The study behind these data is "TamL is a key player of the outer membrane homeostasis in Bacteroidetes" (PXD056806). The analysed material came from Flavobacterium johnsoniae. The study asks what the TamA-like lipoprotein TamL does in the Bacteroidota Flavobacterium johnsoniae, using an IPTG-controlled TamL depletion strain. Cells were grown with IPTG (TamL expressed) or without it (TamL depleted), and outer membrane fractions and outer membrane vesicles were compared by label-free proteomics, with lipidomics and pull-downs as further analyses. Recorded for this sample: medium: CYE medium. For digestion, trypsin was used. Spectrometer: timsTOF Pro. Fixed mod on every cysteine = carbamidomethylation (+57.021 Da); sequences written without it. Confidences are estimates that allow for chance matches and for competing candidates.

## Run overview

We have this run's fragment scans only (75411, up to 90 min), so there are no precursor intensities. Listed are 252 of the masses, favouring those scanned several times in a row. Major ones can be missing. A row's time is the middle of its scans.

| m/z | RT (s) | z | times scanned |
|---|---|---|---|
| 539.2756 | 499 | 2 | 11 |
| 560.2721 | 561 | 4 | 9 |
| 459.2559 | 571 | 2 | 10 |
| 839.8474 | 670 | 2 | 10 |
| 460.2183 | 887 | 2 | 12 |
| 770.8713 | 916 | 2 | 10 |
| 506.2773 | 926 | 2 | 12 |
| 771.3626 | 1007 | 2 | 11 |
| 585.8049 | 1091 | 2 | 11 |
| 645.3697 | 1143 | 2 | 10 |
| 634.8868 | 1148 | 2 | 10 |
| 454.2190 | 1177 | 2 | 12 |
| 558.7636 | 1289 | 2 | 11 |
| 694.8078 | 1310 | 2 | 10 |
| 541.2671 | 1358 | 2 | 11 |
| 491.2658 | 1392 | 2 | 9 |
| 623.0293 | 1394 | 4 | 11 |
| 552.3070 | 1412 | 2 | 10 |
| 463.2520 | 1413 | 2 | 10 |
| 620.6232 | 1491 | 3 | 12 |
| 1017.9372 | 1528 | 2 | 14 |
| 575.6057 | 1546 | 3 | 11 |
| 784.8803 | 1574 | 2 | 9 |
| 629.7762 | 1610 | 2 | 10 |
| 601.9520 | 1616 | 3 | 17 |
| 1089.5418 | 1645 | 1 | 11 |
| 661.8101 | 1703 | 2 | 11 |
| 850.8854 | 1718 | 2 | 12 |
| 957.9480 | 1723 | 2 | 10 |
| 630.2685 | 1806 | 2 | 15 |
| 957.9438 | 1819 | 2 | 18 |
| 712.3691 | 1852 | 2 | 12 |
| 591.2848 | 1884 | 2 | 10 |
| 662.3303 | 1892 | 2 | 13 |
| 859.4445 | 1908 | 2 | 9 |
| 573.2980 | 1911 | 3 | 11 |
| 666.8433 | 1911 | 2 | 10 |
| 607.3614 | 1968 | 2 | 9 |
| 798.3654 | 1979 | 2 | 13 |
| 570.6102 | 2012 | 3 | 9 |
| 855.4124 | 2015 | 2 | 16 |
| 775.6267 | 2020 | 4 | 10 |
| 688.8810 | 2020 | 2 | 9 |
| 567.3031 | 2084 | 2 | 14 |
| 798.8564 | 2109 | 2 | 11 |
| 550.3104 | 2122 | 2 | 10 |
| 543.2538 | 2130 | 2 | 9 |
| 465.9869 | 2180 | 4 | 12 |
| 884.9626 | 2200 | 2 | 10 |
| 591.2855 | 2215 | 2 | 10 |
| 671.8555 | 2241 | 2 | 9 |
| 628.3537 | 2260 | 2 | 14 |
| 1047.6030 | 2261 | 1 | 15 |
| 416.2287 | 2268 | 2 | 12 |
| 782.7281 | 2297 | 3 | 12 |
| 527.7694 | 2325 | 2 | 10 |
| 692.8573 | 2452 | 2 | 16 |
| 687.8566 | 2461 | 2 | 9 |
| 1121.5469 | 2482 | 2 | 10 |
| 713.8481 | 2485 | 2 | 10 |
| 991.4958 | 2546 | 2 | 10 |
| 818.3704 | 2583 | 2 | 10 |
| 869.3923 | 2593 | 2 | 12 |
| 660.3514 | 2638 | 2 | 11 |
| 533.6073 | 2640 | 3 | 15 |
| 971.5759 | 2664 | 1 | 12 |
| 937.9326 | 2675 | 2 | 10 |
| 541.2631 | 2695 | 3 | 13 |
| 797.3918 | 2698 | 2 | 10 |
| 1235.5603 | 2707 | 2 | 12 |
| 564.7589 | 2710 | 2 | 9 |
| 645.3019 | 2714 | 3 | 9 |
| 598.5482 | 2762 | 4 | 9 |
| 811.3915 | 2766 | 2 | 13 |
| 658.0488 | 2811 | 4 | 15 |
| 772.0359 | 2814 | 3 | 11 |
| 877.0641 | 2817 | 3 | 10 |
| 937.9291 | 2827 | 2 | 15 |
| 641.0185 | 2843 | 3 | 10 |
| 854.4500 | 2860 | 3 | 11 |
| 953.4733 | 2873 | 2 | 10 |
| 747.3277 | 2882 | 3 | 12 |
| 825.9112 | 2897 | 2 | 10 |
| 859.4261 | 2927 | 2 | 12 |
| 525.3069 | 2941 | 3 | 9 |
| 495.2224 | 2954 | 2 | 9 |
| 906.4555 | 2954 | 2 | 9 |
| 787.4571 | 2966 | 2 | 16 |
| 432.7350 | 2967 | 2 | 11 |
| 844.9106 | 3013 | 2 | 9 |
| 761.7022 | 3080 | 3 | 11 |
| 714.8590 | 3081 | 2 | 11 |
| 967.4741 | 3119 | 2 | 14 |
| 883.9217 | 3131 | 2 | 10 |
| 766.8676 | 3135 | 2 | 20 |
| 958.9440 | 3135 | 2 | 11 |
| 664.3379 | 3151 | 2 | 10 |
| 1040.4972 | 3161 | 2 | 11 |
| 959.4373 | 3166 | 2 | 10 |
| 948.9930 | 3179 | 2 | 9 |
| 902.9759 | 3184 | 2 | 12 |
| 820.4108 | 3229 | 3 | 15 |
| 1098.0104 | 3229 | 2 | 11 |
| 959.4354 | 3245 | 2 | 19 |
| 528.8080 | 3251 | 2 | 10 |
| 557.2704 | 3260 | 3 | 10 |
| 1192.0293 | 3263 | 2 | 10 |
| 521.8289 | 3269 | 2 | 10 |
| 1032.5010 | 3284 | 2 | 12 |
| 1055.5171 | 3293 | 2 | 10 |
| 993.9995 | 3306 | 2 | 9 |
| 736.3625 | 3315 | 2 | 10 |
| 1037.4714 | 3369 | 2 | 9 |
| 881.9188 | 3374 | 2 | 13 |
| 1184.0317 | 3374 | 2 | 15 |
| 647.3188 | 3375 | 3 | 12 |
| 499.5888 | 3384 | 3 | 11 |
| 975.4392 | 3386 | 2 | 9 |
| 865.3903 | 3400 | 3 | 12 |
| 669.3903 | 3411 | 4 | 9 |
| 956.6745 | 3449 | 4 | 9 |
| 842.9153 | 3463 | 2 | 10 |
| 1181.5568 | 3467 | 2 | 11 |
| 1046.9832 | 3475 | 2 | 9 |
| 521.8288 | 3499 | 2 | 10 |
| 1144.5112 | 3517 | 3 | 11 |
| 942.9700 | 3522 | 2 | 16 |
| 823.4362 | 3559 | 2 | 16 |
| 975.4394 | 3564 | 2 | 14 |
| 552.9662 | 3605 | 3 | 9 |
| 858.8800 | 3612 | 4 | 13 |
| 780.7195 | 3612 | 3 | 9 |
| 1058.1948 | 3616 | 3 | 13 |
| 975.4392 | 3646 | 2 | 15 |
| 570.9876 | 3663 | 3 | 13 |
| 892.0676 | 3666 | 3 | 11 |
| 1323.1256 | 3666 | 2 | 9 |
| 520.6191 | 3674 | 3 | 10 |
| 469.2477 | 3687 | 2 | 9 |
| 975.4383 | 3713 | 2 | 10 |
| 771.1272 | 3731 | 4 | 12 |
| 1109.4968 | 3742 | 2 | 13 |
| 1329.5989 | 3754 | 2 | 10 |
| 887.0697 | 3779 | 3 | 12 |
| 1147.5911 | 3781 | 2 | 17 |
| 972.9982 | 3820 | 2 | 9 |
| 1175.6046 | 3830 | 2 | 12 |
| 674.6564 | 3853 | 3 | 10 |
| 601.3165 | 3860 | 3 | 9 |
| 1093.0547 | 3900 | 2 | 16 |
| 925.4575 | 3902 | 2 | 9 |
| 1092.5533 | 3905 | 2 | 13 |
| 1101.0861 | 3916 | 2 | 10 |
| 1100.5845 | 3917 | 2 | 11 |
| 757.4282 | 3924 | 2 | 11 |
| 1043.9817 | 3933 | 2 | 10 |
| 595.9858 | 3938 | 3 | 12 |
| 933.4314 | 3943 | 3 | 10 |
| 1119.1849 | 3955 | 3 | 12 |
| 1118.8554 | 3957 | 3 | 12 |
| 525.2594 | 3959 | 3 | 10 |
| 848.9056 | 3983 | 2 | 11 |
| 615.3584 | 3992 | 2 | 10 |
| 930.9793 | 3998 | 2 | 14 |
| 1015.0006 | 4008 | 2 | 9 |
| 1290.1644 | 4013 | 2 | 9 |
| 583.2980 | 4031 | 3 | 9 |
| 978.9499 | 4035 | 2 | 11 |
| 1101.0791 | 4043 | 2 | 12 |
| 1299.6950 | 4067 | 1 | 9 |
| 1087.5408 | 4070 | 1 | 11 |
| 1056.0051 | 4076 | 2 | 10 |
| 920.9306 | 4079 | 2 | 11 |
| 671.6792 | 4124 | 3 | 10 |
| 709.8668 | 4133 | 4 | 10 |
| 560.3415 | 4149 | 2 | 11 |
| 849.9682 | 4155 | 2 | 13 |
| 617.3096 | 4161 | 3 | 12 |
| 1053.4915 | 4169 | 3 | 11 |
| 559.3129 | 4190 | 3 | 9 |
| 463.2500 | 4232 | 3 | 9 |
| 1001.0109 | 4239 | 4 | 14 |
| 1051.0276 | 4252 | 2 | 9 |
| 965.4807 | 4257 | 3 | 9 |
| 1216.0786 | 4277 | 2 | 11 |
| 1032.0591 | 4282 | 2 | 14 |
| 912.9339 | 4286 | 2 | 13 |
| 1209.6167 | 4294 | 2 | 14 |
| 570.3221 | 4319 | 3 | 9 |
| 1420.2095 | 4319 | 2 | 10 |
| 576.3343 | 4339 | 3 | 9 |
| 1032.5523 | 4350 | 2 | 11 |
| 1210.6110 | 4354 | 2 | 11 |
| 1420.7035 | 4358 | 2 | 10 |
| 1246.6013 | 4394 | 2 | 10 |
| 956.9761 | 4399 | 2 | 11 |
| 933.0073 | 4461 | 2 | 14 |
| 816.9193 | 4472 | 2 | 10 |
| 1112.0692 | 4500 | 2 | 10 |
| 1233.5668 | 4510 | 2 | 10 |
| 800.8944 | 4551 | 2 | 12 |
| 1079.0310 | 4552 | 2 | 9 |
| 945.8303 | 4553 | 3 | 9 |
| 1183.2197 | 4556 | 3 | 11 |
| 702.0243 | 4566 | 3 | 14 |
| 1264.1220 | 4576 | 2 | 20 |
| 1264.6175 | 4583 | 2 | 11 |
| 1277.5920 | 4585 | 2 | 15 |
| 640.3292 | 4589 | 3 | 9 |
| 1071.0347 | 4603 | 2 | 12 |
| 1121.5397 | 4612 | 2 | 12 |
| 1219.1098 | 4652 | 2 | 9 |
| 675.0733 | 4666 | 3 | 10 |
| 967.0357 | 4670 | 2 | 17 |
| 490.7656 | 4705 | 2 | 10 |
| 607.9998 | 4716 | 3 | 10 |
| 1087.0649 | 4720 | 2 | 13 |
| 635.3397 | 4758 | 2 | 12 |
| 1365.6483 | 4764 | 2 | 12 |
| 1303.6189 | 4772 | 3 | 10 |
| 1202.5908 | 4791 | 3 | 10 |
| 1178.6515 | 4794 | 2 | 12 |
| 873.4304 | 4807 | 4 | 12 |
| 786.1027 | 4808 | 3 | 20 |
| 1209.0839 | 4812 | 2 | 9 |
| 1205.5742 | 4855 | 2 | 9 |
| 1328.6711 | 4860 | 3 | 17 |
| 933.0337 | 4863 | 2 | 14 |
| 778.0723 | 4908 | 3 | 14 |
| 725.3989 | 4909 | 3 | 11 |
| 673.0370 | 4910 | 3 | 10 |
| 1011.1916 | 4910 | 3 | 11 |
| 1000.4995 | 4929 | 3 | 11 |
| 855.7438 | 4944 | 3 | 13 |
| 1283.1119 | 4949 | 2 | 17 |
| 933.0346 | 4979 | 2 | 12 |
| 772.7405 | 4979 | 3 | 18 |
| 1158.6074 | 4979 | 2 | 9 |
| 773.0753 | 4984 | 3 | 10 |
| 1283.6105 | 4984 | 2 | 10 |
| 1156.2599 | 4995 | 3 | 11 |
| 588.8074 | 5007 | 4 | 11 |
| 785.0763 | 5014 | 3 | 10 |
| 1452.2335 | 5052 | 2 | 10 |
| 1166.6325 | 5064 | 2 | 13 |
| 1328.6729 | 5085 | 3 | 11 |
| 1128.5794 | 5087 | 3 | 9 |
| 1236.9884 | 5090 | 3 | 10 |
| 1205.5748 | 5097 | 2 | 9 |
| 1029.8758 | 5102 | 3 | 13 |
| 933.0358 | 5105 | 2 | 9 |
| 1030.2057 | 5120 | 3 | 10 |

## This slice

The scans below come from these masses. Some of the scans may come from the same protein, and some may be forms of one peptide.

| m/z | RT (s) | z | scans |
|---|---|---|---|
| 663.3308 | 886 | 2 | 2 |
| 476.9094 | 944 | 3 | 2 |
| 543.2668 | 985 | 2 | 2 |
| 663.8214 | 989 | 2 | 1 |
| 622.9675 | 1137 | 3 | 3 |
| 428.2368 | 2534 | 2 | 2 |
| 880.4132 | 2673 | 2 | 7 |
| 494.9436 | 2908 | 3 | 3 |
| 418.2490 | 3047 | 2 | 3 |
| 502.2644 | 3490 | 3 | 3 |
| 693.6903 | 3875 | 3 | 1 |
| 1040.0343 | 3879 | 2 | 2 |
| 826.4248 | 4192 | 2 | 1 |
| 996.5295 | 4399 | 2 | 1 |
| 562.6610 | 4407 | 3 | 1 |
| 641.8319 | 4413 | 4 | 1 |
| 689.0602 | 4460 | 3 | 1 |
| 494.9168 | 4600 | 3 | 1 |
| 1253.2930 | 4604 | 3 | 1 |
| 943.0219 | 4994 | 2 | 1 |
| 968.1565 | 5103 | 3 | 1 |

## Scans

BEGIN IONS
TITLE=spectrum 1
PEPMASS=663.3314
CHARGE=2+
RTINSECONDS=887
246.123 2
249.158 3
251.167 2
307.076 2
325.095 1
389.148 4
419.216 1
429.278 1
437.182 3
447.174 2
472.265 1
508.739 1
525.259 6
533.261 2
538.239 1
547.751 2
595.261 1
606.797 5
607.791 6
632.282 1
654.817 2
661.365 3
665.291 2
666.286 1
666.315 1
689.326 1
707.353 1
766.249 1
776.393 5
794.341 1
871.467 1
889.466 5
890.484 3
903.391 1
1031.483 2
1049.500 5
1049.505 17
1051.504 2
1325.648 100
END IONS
Match: LYCIDKNGNTK (confidence 99%)
Protein: DNA-binding beta-propeller fold protein YncE (SAMN05444388_10112, A0A1M5FMB6)
What each peak is:
249.158 → a2
389.148 → internal CID
437.182 → b3
525.259 → y9 2+
533.261 → y5
606.797 → y10 2+
654.817 → precursor-NH3 2+
661.365 → y6
665.291 → b5
776.393 → y7
871.467 → y8-H2O
889.466 → y8
1031.483 → y9-H2O
1049.505 → y9
1325.648 → precursor

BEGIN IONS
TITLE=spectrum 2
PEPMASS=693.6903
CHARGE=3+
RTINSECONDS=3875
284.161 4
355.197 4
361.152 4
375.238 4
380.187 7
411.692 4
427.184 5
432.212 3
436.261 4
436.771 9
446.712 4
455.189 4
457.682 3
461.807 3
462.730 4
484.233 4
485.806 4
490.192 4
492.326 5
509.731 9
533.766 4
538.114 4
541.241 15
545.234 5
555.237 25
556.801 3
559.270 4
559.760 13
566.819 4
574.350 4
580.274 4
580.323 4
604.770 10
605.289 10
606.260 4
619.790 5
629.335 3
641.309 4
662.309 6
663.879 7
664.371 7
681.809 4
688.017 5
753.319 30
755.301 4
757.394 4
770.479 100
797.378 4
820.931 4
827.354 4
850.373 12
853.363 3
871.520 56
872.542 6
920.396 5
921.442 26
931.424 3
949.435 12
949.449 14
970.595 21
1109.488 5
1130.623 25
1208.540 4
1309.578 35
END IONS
Match: MIHGPGCPVCVTPVSLINK (confidence 90%)
Protein: Hydrogenase expression/formation protein HypD (Fjoh_3912, A5FCZ4)
What each peak is:
284.161 → internal PVS
361.152 → internal CVT
436.261 → y8 2+
485.806 → y9 2+
555.237 → b10 2+
556.801 → y10-H2O 2+
574.350 → y5
604.770 → b11 2+
663.879 → y12 2+
688.017 → precursor-NH3 3+
753.319 → b7
770.479 → y7
820.931 → y15 2+
850.373 → b8
871.520 → y8
921.442 → a9
931.424 → b9-H2O
949.435 → b9
970.595 → y9
1109.488 → b10
1130.623 → y10
1208.540 → b11
1309.578 → b12

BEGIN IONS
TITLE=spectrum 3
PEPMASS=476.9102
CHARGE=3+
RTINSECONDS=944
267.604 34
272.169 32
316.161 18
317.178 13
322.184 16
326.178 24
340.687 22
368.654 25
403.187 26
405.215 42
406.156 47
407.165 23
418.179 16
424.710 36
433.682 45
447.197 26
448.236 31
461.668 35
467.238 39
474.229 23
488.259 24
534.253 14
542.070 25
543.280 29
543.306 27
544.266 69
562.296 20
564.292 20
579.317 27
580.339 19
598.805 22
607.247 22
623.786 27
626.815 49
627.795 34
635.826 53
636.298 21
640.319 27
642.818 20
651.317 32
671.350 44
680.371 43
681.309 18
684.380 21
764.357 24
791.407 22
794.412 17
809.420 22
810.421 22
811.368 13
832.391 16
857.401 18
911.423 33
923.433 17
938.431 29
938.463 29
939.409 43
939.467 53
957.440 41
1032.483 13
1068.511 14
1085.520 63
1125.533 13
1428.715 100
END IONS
Match: SAGKFEETRFEK (confidence 99%)
Protein: a variant or close relative of Glucosamine-6-phosphate deaminase (nagB, A5FAF3)
What each peak is:
326.178 → b4-H2O
340.687 → y5 2+
405.215 → y6 2+
474.229 → b5-NH3
534.253 → y8-H2O 2+
562.296 → y4-NH3
579.317 → y4
598.805 → y9-NH3 2+
626.815 → y10-H2O 2+
635.826 → y10 2+
671.350 → y11 2+
680.371 → y5
791.407 → y6-H2O
809.420 → y6
810.421 → y6 isotope
832.391 → b8-H2O
938.463 → y7
1068.511 → y8-NH3
1085.520 → y8
1428.715 → precursor

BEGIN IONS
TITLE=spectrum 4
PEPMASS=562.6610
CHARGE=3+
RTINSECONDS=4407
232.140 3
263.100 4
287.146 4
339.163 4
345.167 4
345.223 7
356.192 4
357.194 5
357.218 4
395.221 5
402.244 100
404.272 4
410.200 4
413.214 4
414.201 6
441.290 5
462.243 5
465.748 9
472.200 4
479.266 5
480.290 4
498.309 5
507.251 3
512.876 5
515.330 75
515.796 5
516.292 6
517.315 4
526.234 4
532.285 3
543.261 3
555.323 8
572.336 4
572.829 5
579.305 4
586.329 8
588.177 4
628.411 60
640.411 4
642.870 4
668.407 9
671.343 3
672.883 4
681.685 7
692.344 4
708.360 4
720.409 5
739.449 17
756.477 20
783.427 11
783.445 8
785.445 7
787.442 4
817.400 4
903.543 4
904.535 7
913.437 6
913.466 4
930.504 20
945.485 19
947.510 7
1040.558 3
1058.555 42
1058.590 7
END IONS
Match: IKQAGGLDFQLLGIGR (confidence 99%)
Protein: Glucosamine-6-phosphate deaminase (nagB, A5FAF3)
What each peak is:
232.140 → y2
263.100 → internal DF
345.223 → y3
402.244 → y4
441.290 → b4
465.748 → b9 2+
480.290 → b5-H2O
498.309 → b5
515.330 → y5
555.323 → b6
586.329 → b11 2+
628.411 → y6
640.411 → a7
642.870 → b12 2+
668.407 → b7
739.449 → y7-NH3
756.477 → y7
783.445 → b8
903.543 → y8
913.466 → b9-NH3
930.504 → b9
1040.558 → b10-H2O
1058.555 → b10

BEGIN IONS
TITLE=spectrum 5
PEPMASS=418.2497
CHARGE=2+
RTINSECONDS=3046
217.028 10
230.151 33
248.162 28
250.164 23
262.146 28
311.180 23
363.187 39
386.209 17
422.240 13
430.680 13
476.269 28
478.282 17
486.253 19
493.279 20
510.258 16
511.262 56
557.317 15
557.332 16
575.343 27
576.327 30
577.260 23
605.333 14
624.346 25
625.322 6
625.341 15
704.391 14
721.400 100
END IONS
Match: LFVIDTK (confidence 95%)
Protein: DNA-binding beta-propeller fold protein YncE (SAMN05444388_10112, A0A1M5FMB6)
What each peak is:
230.151 → y2-H2O
248.162 → y2
363.187 → y3
476.269 → y4
557.332 → y5-H2O
575.343 → y5
704.391 → y6-H2O

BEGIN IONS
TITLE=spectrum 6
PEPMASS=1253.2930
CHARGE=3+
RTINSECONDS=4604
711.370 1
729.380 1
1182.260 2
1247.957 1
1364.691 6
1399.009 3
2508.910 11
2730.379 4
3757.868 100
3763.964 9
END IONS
Match: TIQGEISSDVPATFLQNHPNATFVLDQSAASELTR (confidence 60%)
Protein: Glucosamine-6-phosphate deaminase (nagB, A5FAF3), if the peptide is right
What each peak is:
711.370 → b7-H2O
729.380 → b7
1364.691 → y25 2+
3757.868 → precursor

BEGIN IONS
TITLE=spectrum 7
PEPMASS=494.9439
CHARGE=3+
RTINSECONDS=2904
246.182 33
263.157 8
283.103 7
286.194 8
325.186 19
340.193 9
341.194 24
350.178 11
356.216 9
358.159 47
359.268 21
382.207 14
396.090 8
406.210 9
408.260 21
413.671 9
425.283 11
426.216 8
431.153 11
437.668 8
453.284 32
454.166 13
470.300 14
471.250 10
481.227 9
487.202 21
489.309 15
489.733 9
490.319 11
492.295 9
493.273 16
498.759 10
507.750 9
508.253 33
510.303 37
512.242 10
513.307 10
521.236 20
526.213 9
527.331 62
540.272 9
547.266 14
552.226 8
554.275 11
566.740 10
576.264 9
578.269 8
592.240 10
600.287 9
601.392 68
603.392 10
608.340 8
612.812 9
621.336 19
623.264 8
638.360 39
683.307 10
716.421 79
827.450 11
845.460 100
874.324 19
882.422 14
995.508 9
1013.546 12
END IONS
Match: KNPLGQEDIEIVK (confidence 99%)
Protein: Glucosamine-6-phosphate deaminase (nagB, A5FAF3)
What each peak is:
246.182 → y2
325.186 → internal NPL
340.193 → b3
356.216 → internal IEI
358.159 → internal EDI
359.268 → y3
382.207 → internal NPLG
453.284 → b4
470.300 → y4-H2O
487.202 → internal EDIE
492.295 → b5-H2O
493.273 → b5-NH3
510.303 → b5
554.275 → b10-NH3 2+
601.392 → y5
621.336 → b6-NH3
638.360 → b6
716.421 → y6
827.450 → y7-H2O
845.460 → y7
882.422 → b8
995.508 → b9

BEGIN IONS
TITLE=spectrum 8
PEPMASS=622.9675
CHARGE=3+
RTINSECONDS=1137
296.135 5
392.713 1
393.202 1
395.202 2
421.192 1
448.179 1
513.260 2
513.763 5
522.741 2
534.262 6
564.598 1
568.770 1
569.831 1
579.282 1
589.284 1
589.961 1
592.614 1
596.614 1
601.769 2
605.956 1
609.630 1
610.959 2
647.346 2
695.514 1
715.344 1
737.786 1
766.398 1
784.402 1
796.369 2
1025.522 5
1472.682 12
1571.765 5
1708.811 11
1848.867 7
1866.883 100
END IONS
Match: TGHVGFNEPGSHINSGTR (confidence 90%)
Protein: Glucosamine-6-phosphate deaminase (nagB, A5FAF3)
What each peak is:
296.135 → b3
395.202 → b4
448.179 → internal GFNE
513.260 → y10 2+
534.262 → y5
568.770 → y11-H2O 2+
589.284 → y17 3+
601.769 → b12-H2O 2+
647.346 → y6
766.398 → y7-H2O
784.402 → y7
796.369 → b16 2+
1025.522 → y10
1472.682 → y14
1571.765 → y15
1708.811 → y16
1866.883 → precursor

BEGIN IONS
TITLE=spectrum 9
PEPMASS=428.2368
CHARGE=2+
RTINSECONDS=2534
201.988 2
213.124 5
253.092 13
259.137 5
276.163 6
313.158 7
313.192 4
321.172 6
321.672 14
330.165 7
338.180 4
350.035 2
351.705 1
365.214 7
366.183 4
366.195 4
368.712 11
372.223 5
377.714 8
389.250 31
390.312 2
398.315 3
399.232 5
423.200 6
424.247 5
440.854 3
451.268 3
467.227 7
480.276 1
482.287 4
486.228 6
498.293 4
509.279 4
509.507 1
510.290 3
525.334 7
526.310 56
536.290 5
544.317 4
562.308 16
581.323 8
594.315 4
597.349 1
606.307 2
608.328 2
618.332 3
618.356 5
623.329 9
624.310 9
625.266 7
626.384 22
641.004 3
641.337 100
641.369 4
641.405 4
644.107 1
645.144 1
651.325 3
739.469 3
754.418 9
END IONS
Match: TLDHITR (confidence 98%)
Protein: Glucosamine-6-phosphate deaminase (nagB, A5FAF3)
What each peak is:
253.092 → internal DH
259.137 → y2-NH3
276.163 → y2
321.172 → y5 2+
330.165 → b3
368.712 → y6-H2O 2+
372.223 → y3-NH3
377.714 → y6 2+
389.250 → y3
467.227 → b4
509.279 → y4-NH3
526.310 → y4
562.308 → b5-H2O
623.329 → y5-H2O
624.310 → y5-NH3
641.337 → y5
754.418 → y6

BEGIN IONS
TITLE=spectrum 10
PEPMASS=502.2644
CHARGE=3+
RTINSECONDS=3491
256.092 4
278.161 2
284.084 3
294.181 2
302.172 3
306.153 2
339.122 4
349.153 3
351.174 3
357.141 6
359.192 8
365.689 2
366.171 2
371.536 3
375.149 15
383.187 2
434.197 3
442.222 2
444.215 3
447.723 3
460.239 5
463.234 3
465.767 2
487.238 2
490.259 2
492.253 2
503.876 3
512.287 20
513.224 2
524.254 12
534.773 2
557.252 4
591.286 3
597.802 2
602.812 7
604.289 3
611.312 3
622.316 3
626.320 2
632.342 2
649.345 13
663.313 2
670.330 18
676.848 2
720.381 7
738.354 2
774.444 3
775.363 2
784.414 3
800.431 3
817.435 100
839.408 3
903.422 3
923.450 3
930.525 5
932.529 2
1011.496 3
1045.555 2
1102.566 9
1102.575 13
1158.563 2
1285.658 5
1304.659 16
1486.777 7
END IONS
Match: TVTTGDIPAHFAFK (confidence 99%)
Protein: DNA-binding beta-propeller fold protein YncE (SAMN05444388_10112, A0A1M5FMB6)
What each peak is:
294.181 → y2
302.172 → b3
306.153 → internal PAH
359.192 → internal VTTG
375.149 → internal TTGD
460.239 → b5
465.767 → y8 2+
512.287 → y4
557.252 → b6-H2O
649.345 → y5
720.381 → y6
817.435 → y7
930.525 → y8
1045.555 → y9
1102.566 → y10
1304.659 → y12

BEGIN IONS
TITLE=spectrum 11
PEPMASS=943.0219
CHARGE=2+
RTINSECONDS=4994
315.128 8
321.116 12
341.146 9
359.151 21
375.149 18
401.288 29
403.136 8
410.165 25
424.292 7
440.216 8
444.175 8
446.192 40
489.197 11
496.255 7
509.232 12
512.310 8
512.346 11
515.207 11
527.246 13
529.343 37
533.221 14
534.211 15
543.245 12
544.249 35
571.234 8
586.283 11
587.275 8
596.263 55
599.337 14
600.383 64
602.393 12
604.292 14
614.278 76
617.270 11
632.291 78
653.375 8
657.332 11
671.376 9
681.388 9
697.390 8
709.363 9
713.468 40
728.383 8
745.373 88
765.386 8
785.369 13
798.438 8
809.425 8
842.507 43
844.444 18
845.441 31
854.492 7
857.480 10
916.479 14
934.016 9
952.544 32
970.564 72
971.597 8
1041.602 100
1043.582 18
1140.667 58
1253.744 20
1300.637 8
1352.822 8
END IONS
Match: SSAEASVIVAQEIAQLIR (confidence 99%)
Protein: a variant or close relative of Glucosamine-6-phosphate deaminase (nagB, A5FAF3)
What each peak is:
375.149 → b4
401.288 → y3
446.192 → b5
512.310 → y4-NH3
515.207 → b6-H2O
529.343 → y4
533.221 → b6
600.383 → y5
604.292 → a7
614.278 → b7-H2O
632.291 → b7
713.468 → y6
745.373 → b8
842.507 → y7
844.444 → b9
934.016 → precursor-H2O 2+
952.544 → y8-H2O
970.564 → y8
1041.602 → y9
1140.667 → y10
1253.744 → y11
1352.822 → y12

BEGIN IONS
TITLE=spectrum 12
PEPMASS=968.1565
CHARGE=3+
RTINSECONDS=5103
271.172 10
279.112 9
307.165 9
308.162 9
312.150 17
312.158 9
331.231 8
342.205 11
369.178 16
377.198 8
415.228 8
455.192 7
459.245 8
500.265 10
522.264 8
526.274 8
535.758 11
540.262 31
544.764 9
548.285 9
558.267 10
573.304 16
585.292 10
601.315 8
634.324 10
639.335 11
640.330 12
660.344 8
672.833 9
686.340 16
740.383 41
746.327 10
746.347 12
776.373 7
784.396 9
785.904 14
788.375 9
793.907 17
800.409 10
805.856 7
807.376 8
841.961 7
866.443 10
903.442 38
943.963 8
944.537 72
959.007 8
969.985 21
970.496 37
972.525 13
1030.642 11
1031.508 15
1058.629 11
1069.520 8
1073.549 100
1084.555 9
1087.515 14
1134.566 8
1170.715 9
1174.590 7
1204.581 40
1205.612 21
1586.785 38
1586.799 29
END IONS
Match: no reliable match
Some peaks fit a peptide that may have been co-isolated: ELTAGTQSIEGLGDITIMGLYTVYETK [z=3] - y5 639.335, y6 740.383, b8 788.375, y7 903.442, y9 1073.549, b16 1586.785

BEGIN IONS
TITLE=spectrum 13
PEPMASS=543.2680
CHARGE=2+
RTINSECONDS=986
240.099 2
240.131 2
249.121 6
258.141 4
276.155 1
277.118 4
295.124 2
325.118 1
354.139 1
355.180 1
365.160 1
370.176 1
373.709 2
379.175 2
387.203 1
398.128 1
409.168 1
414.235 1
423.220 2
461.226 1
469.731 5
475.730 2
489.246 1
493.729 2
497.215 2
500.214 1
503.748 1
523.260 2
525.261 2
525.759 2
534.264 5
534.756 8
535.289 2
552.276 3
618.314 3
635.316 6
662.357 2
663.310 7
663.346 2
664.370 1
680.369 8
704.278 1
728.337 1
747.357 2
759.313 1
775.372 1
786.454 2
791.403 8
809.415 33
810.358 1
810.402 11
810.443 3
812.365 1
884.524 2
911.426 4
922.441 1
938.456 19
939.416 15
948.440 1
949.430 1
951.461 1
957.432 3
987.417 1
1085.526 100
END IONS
Compared with scan 3, this peptide measures about 343.19 Da lighter. The peaks in common include that scan's y5, y6 and y7.
Match: FEETRFEK (confidence 99%)
Protein: Glucosamine-6-phosphate deaminase (nagB, A5FAF3)
What each peak is:
249.121 → a2
258.141 → y2-H2O
276.155 → y2
277.118 → b2
423.220 → y3
469.731 → y7 2+
534.264 → precursor-H2O 2+
534.756 → precursor-NH3 2+
635.316 → a5
662.357 → y5-H2O
663.310 → b5
663.346 → y5-NH3
680.369 → y5
791.403 → y6-H2O
809.415 → y6
911.426 → a7
938.456 → y7
939.416 → b7
1085.526 → precursor

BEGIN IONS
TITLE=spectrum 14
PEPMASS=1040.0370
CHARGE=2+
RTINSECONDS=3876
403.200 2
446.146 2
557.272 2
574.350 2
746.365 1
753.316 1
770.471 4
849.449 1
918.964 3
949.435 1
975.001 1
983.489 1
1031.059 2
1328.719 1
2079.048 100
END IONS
Same neutral mass as scan 2, in a different charge state and at about the same time. Shared peaks include scan 2's b7, b9, y5 and y7.
Match: MIHGPGCPVCVTPVSLINK (confidence 90%)
Protein: Hydrogenase expression/formation protein HypD (Fjoh_3912, A5FCZ4)
What each peak is:
574.350 → y5
753.316 → b7
770.471 → y7
849.449 → y16 2+
949.435 → b9
2079.048 → precursor

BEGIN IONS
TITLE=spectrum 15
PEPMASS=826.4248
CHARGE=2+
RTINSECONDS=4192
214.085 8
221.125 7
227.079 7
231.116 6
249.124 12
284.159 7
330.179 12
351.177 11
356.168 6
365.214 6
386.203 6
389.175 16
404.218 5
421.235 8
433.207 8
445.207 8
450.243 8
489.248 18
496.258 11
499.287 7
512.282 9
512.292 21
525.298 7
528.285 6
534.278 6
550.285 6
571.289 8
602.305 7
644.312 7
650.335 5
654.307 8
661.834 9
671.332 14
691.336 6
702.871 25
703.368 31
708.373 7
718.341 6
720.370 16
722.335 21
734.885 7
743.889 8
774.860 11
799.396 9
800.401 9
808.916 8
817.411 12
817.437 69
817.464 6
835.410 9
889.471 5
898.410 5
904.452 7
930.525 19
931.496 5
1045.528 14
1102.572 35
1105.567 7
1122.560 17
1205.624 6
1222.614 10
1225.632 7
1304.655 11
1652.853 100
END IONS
Compared with scan 10, this peptide measures about 147.06 Da heavier. Shared peaks include that scan's y4, y6, y7, y8, y10 and y12.
Match: FTVTTGDIPAHFAFK (confidence 99%)
Protein: DNA-binding beta-propeller fold protein YncE (SAMN05444388_10112, A0A1M5FMB6)
What each peak is:
221.125 → a2
231.116 → b2-H2O
249.124 → b2
330.179 → b3-H2O
356.168 → internal AHF
365.214 → y3
512.282 → y4
550.285 → b5
602.305 → y11 2+
644.312 → b12 2+
703.368 → y6-NH3
720.370 → y6
722.335 → b7
743.889 → y14-H2O 2+
800.401 → y7-NH3
817.411 → precursor-H2O 2+
817.437 → y7
835.410 → b8
930.525 → y8
1045.528 → y9
1102.572 → y10
1122.560 → b11-H2O
1304.655 → y12

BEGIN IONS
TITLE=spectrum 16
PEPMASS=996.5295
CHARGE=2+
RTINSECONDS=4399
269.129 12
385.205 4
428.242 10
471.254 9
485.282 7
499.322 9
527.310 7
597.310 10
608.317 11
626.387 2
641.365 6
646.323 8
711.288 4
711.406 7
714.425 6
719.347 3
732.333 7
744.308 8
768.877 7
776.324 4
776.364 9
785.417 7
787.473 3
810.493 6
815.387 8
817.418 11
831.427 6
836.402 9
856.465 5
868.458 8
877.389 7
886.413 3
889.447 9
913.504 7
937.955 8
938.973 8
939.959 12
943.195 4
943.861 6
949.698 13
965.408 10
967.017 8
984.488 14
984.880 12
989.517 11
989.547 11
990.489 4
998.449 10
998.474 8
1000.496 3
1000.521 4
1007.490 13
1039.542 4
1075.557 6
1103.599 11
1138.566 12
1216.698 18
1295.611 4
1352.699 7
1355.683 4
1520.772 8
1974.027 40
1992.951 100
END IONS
Match: AKEVVNTIFTIGTQEWR (confidence 90%)
Protein: Hydrogenase expression/formation protein HypD (Fjoh_3912, A5FCZ4)
What each peak is:
428.242 → b4
499.322 → a5
527.310 → b5
641.365 → b6
719.347 → y5
776.364 → y6
889.447 → y7
990.489 → y8
1103.599 → b10
1216.698 → b11

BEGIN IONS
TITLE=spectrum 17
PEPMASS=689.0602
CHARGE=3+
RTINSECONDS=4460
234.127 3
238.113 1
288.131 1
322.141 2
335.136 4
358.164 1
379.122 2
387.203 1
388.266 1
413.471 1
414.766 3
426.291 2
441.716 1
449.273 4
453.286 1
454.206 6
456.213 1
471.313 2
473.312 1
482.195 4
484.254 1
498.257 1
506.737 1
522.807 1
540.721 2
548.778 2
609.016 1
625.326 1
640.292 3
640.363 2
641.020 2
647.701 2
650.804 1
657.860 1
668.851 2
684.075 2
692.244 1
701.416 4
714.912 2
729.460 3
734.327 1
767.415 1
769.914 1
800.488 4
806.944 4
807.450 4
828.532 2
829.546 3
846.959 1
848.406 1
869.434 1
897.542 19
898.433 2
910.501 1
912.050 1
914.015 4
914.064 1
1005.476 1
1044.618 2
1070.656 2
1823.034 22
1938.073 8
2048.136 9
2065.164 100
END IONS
Match: KNPLGQEDIEIVKEIIAR (confidence 99%)
Protein: Glucosamine-6-phosphate deaminase (nagB, A5FAF3)
What each peak is:
414.766 → y7 2+
441.716 → b8 2+
453.286 → b4
471.313 → y8 2+
498.257 → b9 2+
668.851 → b12 2+
729.460 → y6
767.415 → b7
769.914 → y13-NH3 2+
806.944 → y14 2+
807.450 → y14 2+ isotope
828.532 → y7
910.501 → b16 2+
1070.656 → y9
1823.034 → y16
2065.164 → precursor
Further peaks fit a co-eluting peptide: GYNFPVALEGALK [z=2] - b3 335.136, y7 701.416, y8 800.488, y9 897.542

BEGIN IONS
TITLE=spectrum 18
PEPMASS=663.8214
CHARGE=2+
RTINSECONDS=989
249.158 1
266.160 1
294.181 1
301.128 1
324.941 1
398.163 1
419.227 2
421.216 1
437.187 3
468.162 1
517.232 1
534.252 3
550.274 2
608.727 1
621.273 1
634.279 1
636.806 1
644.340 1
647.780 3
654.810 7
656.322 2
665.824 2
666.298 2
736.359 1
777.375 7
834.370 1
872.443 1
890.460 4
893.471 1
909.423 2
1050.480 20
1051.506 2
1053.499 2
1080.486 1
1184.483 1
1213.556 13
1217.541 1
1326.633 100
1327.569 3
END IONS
Compared with scan 1, this peptide measures about 0.98 Da heavier. The peaks in common include that scan's b3. Moved by the same mass: that scan's y5 to 534.252, y7 to 777.375, y8 to 890.460, y9 to 1050.480.
Match: LYCIDKN(deam)GNTK (confidence 98%)
Protein: DNA-binding beta-propeller fold protein YncE (SAMN05444388_10112, A0A1M5FMB6)
What each peak is:
249.158 → a2
419.227 → y4
437.187 → b3
517.232 → y5-NH3
534.252 → y5
550.274 → b4
644.340 → y6-H2O
654.810 → precursor-H2O 2+
777.375 → y7
872.443 → y8-H2O
890.460 → y8
1050.480 → y9
1213.556 → y10
1326.633 → precursor

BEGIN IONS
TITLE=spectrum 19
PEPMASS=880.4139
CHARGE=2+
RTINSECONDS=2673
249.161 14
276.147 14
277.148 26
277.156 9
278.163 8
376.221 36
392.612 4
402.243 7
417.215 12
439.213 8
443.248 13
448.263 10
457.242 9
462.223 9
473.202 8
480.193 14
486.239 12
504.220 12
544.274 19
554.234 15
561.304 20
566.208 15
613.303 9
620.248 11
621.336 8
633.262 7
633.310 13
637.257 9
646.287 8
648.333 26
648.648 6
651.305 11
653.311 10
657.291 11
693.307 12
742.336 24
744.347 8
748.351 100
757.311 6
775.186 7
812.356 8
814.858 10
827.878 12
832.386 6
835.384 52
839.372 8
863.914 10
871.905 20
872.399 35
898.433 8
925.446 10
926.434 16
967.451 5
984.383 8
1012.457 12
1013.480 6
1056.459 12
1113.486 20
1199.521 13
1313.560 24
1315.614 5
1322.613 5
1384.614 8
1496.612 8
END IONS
Match: LYVANSGGYSPPDYEK (confidence 99%)
Protein: DNA-binding beta-propeller fold protein YncE (SAMN05444388_10112, A0A1M5FMB6)
What each peak is:
249.161 → a2
277.156 → b2
376.221 → b3
439.213 → y3
473.202 → internal PPDY
544.274 → b5-NH3
561.304 → b5
648.333 → b6
651.305 → y5
657.291 → y12 2+
742.336 → y14 2+
748.351 → y6
814.858 → y15-H2O 2+
835.384 → y7
871.905 → precursor-NH3 2+
872.399 → precursor-NH3 2+ isotope
925.446 → b9
1012.457 → b10
1199.521 → y11
1313.560 → y12
1384.614 → y13

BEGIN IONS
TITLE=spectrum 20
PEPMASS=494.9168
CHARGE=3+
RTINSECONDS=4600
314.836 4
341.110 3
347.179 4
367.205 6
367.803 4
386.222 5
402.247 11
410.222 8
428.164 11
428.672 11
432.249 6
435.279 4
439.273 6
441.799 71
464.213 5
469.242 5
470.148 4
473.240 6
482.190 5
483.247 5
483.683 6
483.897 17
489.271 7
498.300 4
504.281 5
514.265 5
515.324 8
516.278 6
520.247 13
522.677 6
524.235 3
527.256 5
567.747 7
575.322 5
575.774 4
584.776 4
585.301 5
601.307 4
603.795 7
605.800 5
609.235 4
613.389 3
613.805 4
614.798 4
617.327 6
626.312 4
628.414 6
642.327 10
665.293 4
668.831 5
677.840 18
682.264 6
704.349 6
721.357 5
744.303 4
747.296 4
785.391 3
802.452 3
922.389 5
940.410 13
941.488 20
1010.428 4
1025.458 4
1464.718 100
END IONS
Match: QAGGLDFQLLGIGR plus a calcium ion in place of two protons (+37.947 Da), site not determined (confidence 40%)
Protein: Glucosamine-6-phosphate deaminase (nagB, A5FAF3), if the peptide is right
What each peak is:
402.247 → y4
498.300 → y5-NH3
515.324 → y5
520.247 → y9-NH3 2+
585.301 → y10 2+
613.805 → y11 2+
628.414 → y6
642.327 → y12 2+
668.831 → y13-H2O 2+
677.840 → y13 2+

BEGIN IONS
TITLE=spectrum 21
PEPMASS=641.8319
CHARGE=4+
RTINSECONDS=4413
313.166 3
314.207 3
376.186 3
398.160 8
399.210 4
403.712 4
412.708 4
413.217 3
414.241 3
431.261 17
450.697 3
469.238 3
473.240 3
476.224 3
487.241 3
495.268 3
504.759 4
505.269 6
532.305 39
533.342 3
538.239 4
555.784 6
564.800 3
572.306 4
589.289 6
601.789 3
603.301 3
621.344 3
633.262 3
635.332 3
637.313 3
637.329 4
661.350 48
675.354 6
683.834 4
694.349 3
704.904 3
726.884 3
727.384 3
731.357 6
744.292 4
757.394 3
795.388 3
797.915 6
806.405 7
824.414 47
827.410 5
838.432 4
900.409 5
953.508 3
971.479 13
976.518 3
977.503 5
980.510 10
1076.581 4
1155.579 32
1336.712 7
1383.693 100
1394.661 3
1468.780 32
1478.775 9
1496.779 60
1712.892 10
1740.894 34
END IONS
Match: IGLKDENTHFLDLPFYETGQVK (confidence 90%)
Protein: Glucosamine-6-phosphate deaminase (nagB, A5FAF3)
What each peak is:
376.186 → internal FLD
403.712 → y7-H2O 2+
412.708 → y7 2+
414.241 → y4-NH3
431.261 → y4
473.240 → internal DLPF
504.759 → b9 2+
532.305 → y5
635.332 → b16 3+
637.329 → precursor-H2O 4+
661.350 → y6
683.834 → b12-NH3 2+
806.405 → y7-H2O
824.414 → y7
838.432 → y14-H2O 2+
971.479 → y8
1155.579 → b10
1383.693 → b12
1468.780 → a13
1478.775 → b13-H2O
1496.779 → b13
1712.892 → a15
1740.894 → b15

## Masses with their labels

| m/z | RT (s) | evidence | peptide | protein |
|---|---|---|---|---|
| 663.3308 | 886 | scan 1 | LYCIDKNGNTK | DNA-binding beta-propeller fold protein YncE (A0A1M5FMB6) |
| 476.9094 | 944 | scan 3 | SAGKFEETRFEK | a variant or close relative of nagB |
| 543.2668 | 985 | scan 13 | FEETRFEK | nagB |
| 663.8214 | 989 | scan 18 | LYCIDKN(deam)GNTK | DNA-binding beta-propeller fold protein YncE (A0A1M5FMB6) |
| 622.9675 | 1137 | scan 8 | TGHVGFNEPGSHINSGTR | nagB |
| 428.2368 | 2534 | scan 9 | TLDHITR | nagB |
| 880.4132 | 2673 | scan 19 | LYVANSGGYSPPDYEK | DNA-binding beta-propeller fold protein YncE (A0A1M5FMB6) |
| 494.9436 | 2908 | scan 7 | KNPLGQEDIEIVK | nagB |
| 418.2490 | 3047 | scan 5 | LFVIDTK | DNA-binding beta-propeller fold protein YncE (A0A1M5FMB6) |
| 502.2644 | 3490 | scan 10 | TVTTGDIPAHFAFK | DNA-binding beta-propeller fold protein YncE (A0A1M5FMB6) |
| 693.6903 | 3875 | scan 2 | MIHGPGCPVCVTPVSLINK | Hydrogenase expression/formation protein HypD (A5FCZ4) |
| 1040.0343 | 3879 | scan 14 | MIHGPGCPVCVTPVSLINK | Hydrogenase expression/formation protein HypD (A5FCZ4) |
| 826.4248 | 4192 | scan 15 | FTVTTGDIPAHFAFK | DNA-binding beta-propeller fold protein YncE (A0A1M5FMB6) |
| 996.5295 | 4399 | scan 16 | AKEVVNTIFTIGTQEWR | Hydrogenase expression/formation protein HypD (A5FCZ4) |
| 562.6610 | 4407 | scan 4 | IKQAGGLDFQLLGIGR | nagB |
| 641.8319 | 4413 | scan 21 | IGLKDENTHFLDLPFYETGQVK | nagB |
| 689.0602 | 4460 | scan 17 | KNPLGQEDIEIVKEIIAR | nagB |
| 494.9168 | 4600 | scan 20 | QAGGLDFQLLGIGR plus a calcium ion in place of two protons (+37.947 Da), site not determined (only a guess) | nagB, if the peptide is right |
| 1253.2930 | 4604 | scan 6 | TIQGEISSDVPATFLQNHPNATFVLDQSAASELTR (uncertain) | nagB, if the peptide is right |
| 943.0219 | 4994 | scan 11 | SSAEASVIVAQEIAQLIR | a variant or close relative of nagB |
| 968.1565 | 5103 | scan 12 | unknown | - |

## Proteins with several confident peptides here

- Scans 1, 5, 10, 15, 18 and 19: 5 peptides of DNA-binding beta-propeller fold protein YncE (SAMN05444388_10112, A0A1M5FMB6). These scans cover residues 190-205, 253-259 and 352-377 of its 385 residues.
- Scans 2, 14 and 16: 2 peptides of Hydrogenase expression/formation protein HypD (Fjoh_3912, A5FCZ4). These scans cover residues 56-74 and 258-274 of its 358 residues.
- Scans 3, 4, 7, 8, 9, 11, 13, 17 and 21: 9 peptides of Glucosamine-6-phosphate deaminase (nagB, A5FAF3) or of its close relatives. Scans 6 and 20 may belong here too.